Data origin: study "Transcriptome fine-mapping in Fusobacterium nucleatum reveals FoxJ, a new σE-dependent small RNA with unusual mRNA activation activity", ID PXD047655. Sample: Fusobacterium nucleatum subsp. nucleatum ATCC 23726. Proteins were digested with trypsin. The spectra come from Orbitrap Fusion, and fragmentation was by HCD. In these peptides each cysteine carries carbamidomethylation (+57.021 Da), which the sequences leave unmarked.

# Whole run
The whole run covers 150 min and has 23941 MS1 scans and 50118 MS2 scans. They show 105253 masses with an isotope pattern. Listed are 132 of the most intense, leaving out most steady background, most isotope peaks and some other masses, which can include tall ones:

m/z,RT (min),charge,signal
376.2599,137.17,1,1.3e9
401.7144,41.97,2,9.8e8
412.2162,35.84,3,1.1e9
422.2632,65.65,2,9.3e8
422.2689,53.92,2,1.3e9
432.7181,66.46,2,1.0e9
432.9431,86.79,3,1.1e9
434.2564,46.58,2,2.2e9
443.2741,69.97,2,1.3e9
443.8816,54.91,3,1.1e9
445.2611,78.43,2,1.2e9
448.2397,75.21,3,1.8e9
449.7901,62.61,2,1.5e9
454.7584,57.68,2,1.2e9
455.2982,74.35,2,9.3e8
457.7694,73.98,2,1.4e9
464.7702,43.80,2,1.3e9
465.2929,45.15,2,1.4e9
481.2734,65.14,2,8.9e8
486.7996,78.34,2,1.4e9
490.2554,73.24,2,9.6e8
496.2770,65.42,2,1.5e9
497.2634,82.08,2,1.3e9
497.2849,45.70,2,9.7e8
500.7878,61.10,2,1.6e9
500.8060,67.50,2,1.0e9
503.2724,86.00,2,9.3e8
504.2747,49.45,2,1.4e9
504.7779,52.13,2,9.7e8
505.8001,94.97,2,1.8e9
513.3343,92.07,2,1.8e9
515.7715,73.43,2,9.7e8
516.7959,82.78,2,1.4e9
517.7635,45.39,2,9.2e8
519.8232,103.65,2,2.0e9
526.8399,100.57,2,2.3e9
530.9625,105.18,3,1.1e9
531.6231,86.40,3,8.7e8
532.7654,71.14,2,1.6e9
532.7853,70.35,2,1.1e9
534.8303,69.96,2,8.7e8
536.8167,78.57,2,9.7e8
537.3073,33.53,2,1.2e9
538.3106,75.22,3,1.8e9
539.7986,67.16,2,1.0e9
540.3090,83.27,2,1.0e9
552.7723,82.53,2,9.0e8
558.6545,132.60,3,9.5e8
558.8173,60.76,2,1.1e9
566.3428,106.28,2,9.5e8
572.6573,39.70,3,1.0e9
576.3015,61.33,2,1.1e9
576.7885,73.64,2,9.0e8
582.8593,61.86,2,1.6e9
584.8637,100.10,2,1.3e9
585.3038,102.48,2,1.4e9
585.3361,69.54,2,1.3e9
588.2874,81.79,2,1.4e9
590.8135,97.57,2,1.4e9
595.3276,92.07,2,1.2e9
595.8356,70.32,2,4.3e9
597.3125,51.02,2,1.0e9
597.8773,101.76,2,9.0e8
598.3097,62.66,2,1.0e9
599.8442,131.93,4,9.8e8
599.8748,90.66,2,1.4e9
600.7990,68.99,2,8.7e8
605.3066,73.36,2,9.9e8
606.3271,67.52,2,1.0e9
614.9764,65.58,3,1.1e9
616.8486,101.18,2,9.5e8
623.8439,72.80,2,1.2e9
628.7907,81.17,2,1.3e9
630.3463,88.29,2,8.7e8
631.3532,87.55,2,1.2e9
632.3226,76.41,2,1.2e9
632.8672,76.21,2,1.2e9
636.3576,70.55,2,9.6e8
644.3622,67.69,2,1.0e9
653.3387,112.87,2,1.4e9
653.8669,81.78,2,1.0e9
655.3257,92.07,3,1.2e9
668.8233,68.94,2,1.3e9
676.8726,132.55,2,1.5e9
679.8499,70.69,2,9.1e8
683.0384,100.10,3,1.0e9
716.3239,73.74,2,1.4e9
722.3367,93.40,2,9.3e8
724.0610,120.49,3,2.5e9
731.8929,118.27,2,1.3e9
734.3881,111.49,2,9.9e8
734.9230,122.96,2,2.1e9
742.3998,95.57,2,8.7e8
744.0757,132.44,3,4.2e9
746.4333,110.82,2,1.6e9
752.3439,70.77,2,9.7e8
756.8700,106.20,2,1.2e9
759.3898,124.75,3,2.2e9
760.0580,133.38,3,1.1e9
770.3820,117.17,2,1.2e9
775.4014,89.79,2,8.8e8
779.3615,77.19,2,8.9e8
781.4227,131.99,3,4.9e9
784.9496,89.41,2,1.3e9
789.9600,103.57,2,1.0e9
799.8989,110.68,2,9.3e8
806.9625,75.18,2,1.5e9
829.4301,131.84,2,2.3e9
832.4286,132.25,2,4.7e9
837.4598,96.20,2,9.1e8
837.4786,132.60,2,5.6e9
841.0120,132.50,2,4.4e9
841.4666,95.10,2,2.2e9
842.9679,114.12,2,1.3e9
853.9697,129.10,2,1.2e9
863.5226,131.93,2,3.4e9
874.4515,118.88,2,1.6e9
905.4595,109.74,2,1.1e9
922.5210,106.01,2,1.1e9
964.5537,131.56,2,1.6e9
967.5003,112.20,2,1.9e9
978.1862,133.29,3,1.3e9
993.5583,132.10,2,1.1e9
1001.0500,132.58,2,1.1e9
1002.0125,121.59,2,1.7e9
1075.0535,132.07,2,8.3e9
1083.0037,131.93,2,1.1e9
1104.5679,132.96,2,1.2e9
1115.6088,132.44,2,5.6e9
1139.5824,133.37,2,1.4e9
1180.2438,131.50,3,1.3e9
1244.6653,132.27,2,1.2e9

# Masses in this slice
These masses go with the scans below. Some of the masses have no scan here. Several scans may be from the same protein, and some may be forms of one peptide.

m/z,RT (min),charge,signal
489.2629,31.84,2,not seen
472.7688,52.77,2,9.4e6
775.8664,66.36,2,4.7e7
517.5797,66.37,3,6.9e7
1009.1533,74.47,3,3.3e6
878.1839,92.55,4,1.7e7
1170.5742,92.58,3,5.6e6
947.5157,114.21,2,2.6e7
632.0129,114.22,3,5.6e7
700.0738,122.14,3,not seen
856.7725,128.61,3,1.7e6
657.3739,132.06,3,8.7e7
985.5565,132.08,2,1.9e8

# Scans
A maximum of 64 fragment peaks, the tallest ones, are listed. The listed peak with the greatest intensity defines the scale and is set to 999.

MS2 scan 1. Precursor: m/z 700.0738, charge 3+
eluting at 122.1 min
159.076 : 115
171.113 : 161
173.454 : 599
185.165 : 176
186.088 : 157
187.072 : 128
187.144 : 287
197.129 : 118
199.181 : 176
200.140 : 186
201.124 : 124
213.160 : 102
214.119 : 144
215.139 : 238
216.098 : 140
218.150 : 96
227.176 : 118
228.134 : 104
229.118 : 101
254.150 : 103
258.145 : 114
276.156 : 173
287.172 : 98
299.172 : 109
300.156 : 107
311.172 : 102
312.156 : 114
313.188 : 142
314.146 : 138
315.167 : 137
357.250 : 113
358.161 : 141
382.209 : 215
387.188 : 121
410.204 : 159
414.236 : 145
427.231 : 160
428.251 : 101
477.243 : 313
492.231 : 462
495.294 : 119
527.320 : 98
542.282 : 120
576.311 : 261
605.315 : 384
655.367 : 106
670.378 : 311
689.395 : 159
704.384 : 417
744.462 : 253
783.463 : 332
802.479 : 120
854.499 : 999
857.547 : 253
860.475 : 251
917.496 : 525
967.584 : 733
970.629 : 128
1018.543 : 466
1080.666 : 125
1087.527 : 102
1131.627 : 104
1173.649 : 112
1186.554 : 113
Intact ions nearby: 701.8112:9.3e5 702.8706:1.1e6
Candidates, best first:
#1 KAILEDIAILTGGVVISEEK 0.99
From: a variant or close relative of Chaperonin GroEL (groEL, Q8R5X7)
Explained peaks: 159.076 = internal TG, 185.165 = internal VI-CO, 187.144 = internal LT-CO, 197.129 = internal LT-H2O, 199.181 = internal IL-CO, 200.140 = b2, 201.124 = internal IS, 213.160 = internal VI, 214.119 = internal GGV, 215.139 = internal LT, 216.098 = internal TGG, 227.176 = internal IL, 229.118 = internal DI, 258.145 = y2-H2O, 276.156 = y2, 300.156 = internal DIA, 313.188 = internal GGVV, 315.167 = internal TGGV, 358.161 = internal LED, 387.188 = y3-H2O, 492.231 = y4, 605.315 = y5, 670.378 = b6, 704.384 = y6, 783.463 = b7, 854.499 = b8, 860.475 = y8, 917.496 = y9, 967.584 = b9, 1018.543 = y10, 1080.666 = b10, 1131.627 = y11
Probably mixed in: DASLEANQIDEILLVGGSTR, 3+, precursor 701.03. Ions: 187.072 = b2, 477.243 = y5, 576.311 = y6, 689.395 = y7, 802.479 = y8

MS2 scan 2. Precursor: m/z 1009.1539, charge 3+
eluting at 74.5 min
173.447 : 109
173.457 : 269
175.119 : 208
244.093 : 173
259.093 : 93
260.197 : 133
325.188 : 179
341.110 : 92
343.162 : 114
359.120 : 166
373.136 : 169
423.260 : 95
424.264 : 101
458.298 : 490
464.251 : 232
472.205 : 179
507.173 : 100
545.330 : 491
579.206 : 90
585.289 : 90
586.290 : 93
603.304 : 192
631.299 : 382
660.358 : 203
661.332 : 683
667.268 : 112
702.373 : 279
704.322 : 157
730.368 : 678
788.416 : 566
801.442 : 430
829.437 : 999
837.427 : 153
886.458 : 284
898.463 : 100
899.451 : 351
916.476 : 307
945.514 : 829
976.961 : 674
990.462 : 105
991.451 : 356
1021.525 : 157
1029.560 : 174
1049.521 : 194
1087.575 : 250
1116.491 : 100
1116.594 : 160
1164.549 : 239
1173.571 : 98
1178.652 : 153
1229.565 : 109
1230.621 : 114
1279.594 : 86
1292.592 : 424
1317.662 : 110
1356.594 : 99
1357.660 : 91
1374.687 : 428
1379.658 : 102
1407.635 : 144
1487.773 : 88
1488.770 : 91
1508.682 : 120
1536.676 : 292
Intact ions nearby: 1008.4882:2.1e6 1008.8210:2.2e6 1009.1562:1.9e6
Candidates, best first:
#1 RNTCVVVGYDNEEIGSNSIQGADSPTLK isolated at M+2 0.99
From: M18 family aminopeptidase (HMPREF0397_1392, D5RDV7)
Explained peaks: 244.093 = internal NE, 259.093 = internal EE, 260.197 = y2, 341.110 = internal DNE-H2O, 359.120 = internal DNE, 373.136 = internal NEE, 458.298 = y4, 545.330 = y5, 603.304 = a5, 631.299 = b5, 660.358 = y6, 702.373 = a6, 704.322 = b12++, 730.368 = b6, 788.416 = y8, 801.442 = a7, 829.437 = b7, 886.458 = b8, 898.463 = y9-H2O, 899.451 = y9-NH3, 916.476 = y9, 1021.525 = a9, 1029.560 = y10, 1049.521 = b9, 1116.594 = y11, 1164.549 = b10, 1317.662 = y13, 1357.660 = y14-NH3, 1374.687 = y14, 1407.635 = b12, 1487.773 = y15, 1488.770 = y15 isotope, 1508.682 = a13, 1536.676 = b13

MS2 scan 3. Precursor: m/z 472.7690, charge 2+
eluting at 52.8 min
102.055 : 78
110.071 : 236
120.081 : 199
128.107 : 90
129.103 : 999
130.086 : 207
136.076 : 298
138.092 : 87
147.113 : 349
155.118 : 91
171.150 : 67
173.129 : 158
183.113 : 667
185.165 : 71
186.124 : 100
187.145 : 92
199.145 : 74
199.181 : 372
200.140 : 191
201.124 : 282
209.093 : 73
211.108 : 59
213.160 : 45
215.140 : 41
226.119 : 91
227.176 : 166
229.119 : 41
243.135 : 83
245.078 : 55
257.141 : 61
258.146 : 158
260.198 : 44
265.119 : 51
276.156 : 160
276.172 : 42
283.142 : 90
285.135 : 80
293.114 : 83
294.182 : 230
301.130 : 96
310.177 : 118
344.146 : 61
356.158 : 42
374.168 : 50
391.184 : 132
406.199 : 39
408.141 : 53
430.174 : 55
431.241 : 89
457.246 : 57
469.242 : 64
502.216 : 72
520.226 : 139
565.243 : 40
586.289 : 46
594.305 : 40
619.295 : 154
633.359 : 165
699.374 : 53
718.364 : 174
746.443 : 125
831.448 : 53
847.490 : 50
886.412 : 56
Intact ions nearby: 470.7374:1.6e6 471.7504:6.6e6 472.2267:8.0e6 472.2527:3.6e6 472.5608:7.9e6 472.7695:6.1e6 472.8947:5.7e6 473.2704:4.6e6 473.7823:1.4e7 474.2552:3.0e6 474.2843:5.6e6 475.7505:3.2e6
Candidates, best first:
#1 ILVVEDEK 0.99
From: Response regulator receiver domain protein (HMPREF0397_0229, D5RAJ4)
Explained peaks: 102.055 = imm(E), 129.103 = y1-H2O, 130.086 = y1-NH3, 147.113 = y1, 199.181 = a2, 227.176 = b2, 258.146 = y2-H2O, 276.156 = y2, 344.146 = internal VED, 391.184 = y3, 502.216 = y4-H2O, 520.226 = y4, 619.295 = y5, 718.364 = y6, 831.448 = y7

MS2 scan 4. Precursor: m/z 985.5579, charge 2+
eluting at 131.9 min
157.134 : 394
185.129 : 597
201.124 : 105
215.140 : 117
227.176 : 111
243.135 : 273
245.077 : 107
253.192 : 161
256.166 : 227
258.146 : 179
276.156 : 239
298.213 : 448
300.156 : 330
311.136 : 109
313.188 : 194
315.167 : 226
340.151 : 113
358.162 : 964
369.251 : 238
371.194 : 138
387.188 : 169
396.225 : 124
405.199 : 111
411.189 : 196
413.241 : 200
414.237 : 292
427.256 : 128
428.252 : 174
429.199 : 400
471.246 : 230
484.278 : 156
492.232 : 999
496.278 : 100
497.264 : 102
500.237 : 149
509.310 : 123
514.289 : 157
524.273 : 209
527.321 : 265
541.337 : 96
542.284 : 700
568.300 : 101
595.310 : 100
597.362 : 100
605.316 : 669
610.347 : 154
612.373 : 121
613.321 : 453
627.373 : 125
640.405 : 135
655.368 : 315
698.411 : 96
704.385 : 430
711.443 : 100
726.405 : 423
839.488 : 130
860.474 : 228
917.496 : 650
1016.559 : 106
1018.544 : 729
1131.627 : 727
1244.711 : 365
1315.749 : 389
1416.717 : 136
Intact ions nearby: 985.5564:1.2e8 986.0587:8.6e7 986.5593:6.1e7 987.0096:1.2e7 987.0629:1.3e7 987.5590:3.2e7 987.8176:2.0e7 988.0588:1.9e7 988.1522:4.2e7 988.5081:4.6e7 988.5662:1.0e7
Compared with scan 1, the neutral mass is about 128.10 Da lighter. Shared peaks include that scan's y2, y4, y5, y6, y8, y9, y10 and y11. Moved by the same mass: that scan's b6 to 542.284 (b5 here), b7 to 655.368 (b6 here), b8 to 726.405 (b7 here), b9 to 839.488 (b8 here).
Candidates, best first:
#1 AILEDIAILTGGVVISEEK 0.99
From: a variant or close relative of Chaperonin GroEL (groEL, Q8R5X7)
Explained peaks: 157.134 = a2, 185.129 = b2, 201.124 = internal IS, 215.140 = internal LT, 227.176 = internal IL, 243.135 = internal LE, 245.077 = internal ED, 256.166 = internal GVV, 258.146 = y2-H2O, 276.156 = y2, 298.213 = b3, 300.156 = internal DIA, 313.188 = internal GGVV, 315.167 = internal TGGV, 340.151 = internal LED-H2O, 358.162 = internal LED, 369.251 = internal GVVI, 387.188 = y3-H2O, 405.199 = y3, 413.241 = internal DIAI, 427.256 = b4, 429.199 = internal EDIA, 471.246 = internal ILED, 492.232 = y4, 514.289 = a5, 524.273 = b5-H2O, 542.284 = b5, 605.316 = y5, 627.373 = a6, 655.368 = b6, 698.411 = a7, 704.385 = y6, 726.405 = b7, 839.488 = b8, 860.474 = y8, 917.496 = y9, 1018.544 = y10, 1131.627 = y11, 1244.711 = y12, 1315.749 = y13

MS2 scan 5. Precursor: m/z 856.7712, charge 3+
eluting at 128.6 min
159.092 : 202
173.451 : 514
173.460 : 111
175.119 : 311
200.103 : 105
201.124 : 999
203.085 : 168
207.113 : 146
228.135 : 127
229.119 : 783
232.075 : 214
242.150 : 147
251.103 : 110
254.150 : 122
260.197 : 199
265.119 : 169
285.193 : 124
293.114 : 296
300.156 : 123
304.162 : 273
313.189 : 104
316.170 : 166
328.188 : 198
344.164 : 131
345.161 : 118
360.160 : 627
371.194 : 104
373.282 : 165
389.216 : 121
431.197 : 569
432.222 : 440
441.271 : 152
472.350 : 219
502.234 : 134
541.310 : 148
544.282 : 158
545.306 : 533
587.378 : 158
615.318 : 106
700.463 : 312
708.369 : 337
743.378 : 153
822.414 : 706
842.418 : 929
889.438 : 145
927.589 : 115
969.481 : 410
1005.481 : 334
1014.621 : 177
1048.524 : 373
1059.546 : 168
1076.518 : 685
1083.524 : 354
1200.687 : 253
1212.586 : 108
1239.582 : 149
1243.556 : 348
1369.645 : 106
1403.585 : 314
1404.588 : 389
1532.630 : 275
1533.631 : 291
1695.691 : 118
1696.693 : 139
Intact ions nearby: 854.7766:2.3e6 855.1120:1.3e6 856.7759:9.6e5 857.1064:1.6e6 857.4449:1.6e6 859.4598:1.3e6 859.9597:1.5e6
Candidates, best first:
#1 IRDGVWDYAYEGESNIIDVLIK 0.99
From: Response regulator receiver domain protein (HMPREF0397_0229, D5RAJ4)
Explained peaks: 159.092 = imm(W), 260.197 = y2, 328.188 = internal IDV, 373.282 = y3, 441.271 = internal IIDV, 472.350 = y4, 541.310 = b5, 587.378 = y5, 700.463 = y6, 842.418 = b7, 927.589 = y8, 1005.481 = b8, 1014.621 = y9, 1048.524 = a9, 1076.518 = b9, 1200.687 = y11, 1239.582 = b10

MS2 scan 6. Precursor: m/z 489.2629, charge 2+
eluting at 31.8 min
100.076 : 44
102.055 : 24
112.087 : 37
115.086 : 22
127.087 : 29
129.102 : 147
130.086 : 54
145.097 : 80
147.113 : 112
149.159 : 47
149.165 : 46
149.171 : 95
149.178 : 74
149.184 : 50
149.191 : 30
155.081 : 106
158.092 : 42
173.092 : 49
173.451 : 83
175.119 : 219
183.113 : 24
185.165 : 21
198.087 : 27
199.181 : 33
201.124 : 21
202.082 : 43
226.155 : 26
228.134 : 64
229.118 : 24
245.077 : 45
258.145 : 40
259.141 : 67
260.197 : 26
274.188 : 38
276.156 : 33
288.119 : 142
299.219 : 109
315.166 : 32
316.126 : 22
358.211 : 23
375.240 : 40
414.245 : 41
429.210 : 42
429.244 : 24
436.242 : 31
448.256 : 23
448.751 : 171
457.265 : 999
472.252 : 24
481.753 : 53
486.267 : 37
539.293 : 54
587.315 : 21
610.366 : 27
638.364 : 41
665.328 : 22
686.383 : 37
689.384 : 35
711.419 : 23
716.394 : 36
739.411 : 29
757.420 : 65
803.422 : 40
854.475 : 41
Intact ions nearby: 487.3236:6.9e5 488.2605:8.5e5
Candidates, best first: unknown

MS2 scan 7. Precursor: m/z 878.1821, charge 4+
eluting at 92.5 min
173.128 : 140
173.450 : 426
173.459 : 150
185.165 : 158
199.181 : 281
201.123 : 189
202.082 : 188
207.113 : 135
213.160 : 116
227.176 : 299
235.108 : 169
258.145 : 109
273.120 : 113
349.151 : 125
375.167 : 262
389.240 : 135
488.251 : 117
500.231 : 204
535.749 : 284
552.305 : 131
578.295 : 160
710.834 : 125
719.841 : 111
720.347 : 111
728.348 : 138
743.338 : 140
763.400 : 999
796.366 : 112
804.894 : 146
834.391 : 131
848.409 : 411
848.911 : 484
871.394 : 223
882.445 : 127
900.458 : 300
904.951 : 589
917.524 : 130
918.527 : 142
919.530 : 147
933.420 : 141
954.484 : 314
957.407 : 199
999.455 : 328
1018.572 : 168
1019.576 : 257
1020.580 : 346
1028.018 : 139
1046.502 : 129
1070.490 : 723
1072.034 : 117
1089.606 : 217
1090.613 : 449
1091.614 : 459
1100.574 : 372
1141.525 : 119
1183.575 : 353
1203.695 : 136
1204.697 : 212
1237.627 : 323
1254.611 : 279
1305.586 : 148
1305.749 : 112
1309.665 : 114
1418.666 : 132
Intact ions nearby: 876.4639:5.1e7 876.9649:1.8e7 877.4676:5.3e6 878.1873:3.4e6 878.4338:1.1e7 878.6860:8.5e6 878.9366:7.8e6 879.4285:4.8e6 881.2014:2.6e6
Candidates, best first:
#1 LSFEEHQQALANSFVISNDAAHSIHPNYLEK 0.99
From: M18 family aminopeptidase (HMPREF0397_1392, D5RDV7)
Explained peaks: 173.128 = a2, 185.165 = internal VI-CO, 201.123 = b2, 202.082 = internal NS, 207.113 = internal SF-CO, 213.160 = internal VI, 235.108 = internal SF, 258.145 = y2-H2O, 273.120 = internal ANS, 349.151 = internal NSF, 375.167 = internal PNY, 389.240 = y3, 488.251 = internal PNYL, 500.231 = b8++, 535.749 = b9++, 552.305 = y4, 719.841 = b13-NH3++, 720.347 = b13-NH3++ isotope, 728.348 = b13++, 743.338 = b6, 763.400 = y6, 804.894 = y14++, 848.409 = y15++, 848.911 = y15++ isotope, 871.394 = b7, 882.445 = y7-H2O, 900.458 = y7, 904.951 = y16++, 954.484 = y17++, 999.455 = b8, 1028.018 = y18++, 1070.490 = b9, 1100.574 = y9, 1183.575 = b10, 1237.627 = y10, 1254.611 = b11

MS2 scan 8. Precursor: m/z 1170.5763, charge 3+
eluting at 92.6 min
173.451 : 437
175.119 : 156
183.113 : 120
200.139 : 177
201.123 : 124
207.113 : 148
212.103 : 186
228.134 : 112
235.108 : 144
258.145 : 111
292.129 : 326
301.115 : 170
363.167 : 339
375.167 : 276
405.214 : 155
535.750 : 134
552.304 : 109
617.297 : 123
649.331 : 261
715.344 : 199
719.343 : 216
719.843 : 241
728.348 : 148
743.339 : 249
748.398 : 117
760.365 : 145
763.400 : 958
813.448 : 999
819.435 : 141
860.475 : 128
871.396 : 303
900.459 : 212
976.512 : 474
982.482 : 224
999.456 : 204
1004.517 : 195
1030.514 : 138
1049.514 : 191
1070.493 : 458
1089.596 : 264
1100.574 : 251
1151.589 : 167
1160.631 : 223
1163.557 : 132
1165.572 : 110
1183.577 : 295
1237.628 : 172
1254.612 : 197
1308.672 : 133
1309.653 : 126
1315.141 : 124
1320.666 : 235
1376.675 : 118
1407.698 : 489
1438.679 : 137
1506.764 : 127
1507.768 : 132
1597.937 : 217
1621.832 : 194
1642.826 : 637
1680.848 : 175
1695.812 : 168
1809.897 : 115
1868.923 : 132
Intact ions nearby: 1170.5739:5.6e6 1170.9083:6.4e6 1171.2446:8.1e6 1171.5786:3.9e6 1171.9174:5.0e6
Same neutral mass as scan 7, at another charge and at about the same time. Shared peaks include scan 7's b10, b11, b13++, y4, y6, y7, y9 and y10.
Candidates, best first:
#1 LSFEEHQQALANSFVISNDAAHSIHPNYLEK 0.99
From: M18 family aminopeptidase (HMPREF0397_1392, D5RDV7)
Explained peaks: 183.113 = b2-H2O, 201.123 = b2, 258.145 = y2-H2O, 301.115 = internal NDA, 363.167 = b6-H2O++, 375.167 = internal PNY, 535.750 = b9++, 552.304 = y4, 617.297 = internal PNYLE, 715.344 = a6, 719.343 = b13-H2O++, 719.843 = b13-H2O++ isotope, 728.348 = b13++, 743.339 = b6, 763.400 = y6, 871.396 = b7, 900.459 = y7, 999.456 = b8, 1070.493 = b9, 1100.574 = y9, 1165.572 = b10-H2O, 1183.577 = b10, 1237.628 = y10, 1254.612 = b11, 1308.672 = y11, 1695.812 = y15

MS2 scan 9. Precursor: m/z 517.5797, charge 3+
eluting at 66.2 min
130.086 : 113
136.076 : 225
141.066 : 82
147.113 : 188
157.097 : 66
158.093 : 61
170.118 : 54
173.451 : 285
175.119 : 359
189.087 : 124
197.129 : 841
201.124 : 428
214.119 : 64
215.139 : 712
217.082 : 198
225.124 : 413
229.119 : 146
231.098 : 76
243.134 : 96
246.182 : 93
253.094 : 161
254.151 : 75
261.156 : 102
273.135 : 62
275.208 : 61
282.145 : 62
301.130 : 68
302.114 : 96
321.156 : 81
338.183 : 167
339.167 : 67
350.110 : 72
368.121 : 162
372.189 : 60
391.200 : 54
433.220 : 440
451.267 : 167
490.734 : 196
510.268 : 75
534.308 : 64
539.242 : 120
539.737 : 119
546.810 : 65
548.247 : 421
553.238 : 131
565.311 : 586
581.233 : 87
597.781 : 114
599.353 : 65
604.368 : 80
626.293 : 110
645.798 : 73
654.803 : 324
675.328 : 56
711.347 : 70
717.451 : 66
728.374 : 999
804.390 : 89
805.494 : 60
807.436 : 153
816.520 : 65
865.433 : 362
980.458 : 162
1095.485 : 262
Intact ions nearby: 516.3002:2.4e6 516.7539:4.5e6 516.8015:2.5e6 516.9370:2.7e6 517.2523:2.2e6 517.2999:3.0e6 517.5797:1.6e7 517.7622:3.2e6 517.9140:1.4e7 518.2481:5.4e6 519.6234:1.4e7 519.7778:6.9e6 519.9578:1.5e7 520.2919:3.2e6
Candidates, best first:
#1 ELGGVDDHYNLYR 0.99
From: M18 family aminopeptidase (HMPREF0397_1392, D5RDV7)
Explained peaks: 136.076 = imm(Y), 157.097 = internal GV, 158.093 = y1-NH3, 175.119 = y1, 214.119 = internal GGV, 215.139 = a2, 225.124 = b2-H2O, 243.134 = b2, 253.094 = internal DH, 273.135 = internal HY-CO, 282.145 = b3-H2O, 301.130 = internal HY, 321.156 = y2-NH3, 338.183 = y2, 339.167 = b4-H2O, 368.121 = internal DDH, 391.200 = internal YNL, 433.220 = y6++, 451.267 = y3, 490.734 = y7++, 539.242 = y8-H2O++, 539.737 = y8-NH3++, 548.247 = y8++, 565.311 = y4, 597.781 = y9++, 626.293 = y10++, 645.798 = y11-H2O++, 654.803 = y11++, 711.347 = y12++, 728.374 = y5, 865.433 = y6, 980.458 = y7, 1095.485 = y8

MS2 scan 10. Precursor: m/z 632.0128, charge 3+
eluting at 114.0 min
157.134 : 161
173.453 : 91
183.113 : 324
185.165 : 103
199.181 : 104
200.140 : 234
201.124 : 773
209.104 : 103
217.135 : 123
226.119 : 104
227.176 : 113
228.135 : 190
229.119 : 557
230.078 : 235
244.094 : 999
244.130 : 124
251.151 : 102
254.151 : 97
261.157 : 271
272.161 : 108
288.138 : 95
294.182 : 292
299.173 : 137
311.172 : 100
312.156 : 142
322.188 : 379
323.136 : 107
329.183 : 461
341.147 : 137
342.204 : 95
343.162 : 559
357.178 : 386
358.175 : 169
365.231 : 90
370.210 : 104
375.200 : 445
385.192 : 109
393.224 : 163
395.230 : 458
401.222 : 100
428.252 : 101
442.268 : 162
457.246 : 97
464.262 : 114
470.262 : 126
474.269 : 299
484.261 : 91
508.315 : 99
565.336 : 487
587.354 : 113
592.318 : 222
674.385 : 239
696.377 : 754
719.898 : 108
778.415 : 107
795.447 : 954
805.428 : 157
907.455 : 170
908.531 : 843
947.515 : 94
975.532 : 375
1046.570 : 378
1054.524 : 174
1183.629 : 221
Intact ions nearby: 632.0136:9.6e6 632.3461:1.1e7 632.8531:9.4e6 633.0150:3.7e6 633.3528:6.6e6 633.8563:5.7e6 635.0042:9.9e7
Candidates, best first:
#1 LDNLAALHAGLMSLVNNK 0.99
From: M18 family aminopeptidase (HMPREF0397_1392, D5RDV7)
Explained peaks: 201.124 = a2, 229.119 = b2, 244.130 = y2-NH3, 261.157 = y2, 294.182 = y5++, 299.173 = internal NLA, 322.188 = internal ALH, 329.183 = y6-NH3++, 343.162 = b3, 358.175 = y3-NH3, 370.210 = internal NLAA, 375.200 = y3, 393.224 = internal AALH, 457.246 = y4-NH3, 474.269 = y4, 587.354 = y5, 592.318 = y11++, 674.385 = y6, 719.898 = y14++, 805.428 = y7, 947.515 = precursor++, 975.532 = y9, 1046.570 = y10, 1183.629 = y11

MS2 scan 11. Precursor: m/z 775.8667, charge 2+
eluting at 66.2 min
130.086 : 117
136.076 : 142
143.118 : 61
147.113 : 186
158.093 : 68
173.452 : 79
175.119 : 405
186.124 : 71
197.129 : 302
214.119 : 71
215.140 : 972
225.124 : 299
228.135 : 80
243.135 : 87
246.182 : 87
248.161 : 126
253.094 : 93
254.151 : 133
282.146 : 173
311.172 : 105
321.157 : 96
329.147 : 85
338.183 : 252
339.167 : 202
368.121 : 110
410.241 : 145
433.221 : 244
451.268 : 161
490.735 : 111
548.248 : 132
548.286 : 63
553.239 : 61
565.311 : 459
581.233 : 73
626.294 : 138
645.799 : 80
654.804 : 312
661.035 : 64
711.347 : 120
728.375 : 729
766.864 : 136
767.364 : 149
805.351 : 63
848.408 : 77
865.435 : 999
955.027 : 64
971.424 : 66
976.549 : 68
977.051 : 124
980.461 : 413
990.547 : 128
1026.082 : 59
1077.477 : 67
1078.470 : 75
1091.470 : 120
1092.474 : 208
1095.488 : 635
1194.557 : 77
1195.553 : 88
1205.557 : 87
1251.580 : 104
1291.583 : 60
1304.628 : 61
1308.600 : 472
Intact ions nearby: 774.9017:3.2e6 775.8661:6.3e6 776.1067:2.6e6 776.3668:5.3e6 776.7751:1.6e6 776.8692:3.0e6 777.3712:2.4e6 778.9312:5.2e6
Same neutral mass as scan 9, in a different charge state and at about the same time. The peaks in common include scan 9's y6++, y7, y7++, y8, y8++, y10++, y11++ and y12++.
Candidates, best first:
#1 ELGGVDDHYNLYR 0.99
From: M18 family aminopeptidase (HMPREF0397_1392, D5RDV7)
Explained peaks: 136.076 = imm(Y), 158.093 = y1-NH3, 175.119 = y1, 214.119 = internal GGV, 215.140 = a2, 225.124 = b2-H2O, 228.135 = internal NL, 243.135 = b2, 253.094 = internal DH, 282.146 = b3-H2O, 321.157 = y2-NH3, 329.147 = internal GGVD, 338.183 = y2, 339.167 = b4-H2O, 368.121 = internal DDH, 433.221 = y6++, 451.268 = y3, 490.735 = y7++, 548.248 = y8++, 548.286 = y4-NH3, 565.311 = y4, 626.294 = y10++, 645.799 = y11-H2O++, 654.804 = y11++, 711.347 = y12++, 728.375 = y5, 766.864 = precursor-H2O++, 767.364 = precursor-H2O++ isotope, 805.351 = b8-H2O, 848.408 = y6-NH3, 865.435 = y6, 980.461 = y7, 1077.477 = y8-H2O, 1078.470 = y8-NH3, 1095.488 = y8, 1194.557 = y9, 1195.553 = y9 isotope, 1251.580 = y10, 1291.583 = y11-NH3, 1308.600 = y11

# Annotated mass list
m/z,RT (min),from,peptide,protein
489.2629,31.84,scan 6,unassigned,-
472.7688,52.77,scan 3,ILVVEDEK,Response regulator receiver domain protein (D5RAJ4)
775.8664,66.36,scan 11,ELGGVDDHYNLYR,M18 family aminopeptidase (D5RDV7)
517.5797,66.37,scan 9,ELGGVDDHYNLYR,M18 family aminopeptidase (D5RDV7)
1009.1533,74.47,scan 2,RNTCVVVGYDNEEIGSNSIQGADSPTLK isolated at M+2,M18 family aminopeptidase (D5RDV7)
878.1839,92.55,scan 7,LSFEEHQQALANSFVISNDAAHSIHPNYLEK,M18 family aminopeptidase (D5RDV7)
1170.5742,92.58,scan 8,LSFEEHQQALANSFVISNDAAHSIHPNYLEK,M18 family aminopeptidase (D5RDV7)
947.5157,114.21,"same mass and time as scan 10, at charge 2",LDNLAALHAGLMSLVNNK,M18 family aminopeptidase (D5RDV7)
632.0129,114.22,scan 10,LDNLAALHAGLMSLVNNK,M18 family aminopeptidase (D5RDV7)
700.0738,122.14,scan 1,KAILEDIAILTGGVVISEEK,a variant or close relative of groEL
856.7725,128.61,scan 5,IRDGVWDYAYEGESNIIDVLIK,Response regulator receiver domain protein (D5RAJ4)
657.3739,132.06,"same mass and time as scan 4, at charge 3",AILEDIAILTGGVVISEEK,a variant or close relative of groEL
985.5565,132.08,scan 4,AILEDIAILTGGVVISEEK,a variant or close relative of groEL

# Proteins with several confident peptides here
- Scans 1 and 4: 2 peptides of Chaperonin GroEL (groEL, Q8R5X7) or of its close relatives.
- Scans 2, 7, 8, 9, 10 and 11: 4 peptides of M18 family aminopeptidase (HMPREF0397_1392, D5RDV7). These scans cover residues 234-251, 254-281, 293-323 and 409-421 of its 429 residues.
- Scans 3 and 5: 2 peptides of Response regulator receiver domain protein (HMPREF0397_0229, D5RAJ4). These scans cover residues 3-10 and 174-195 of its 224 residues.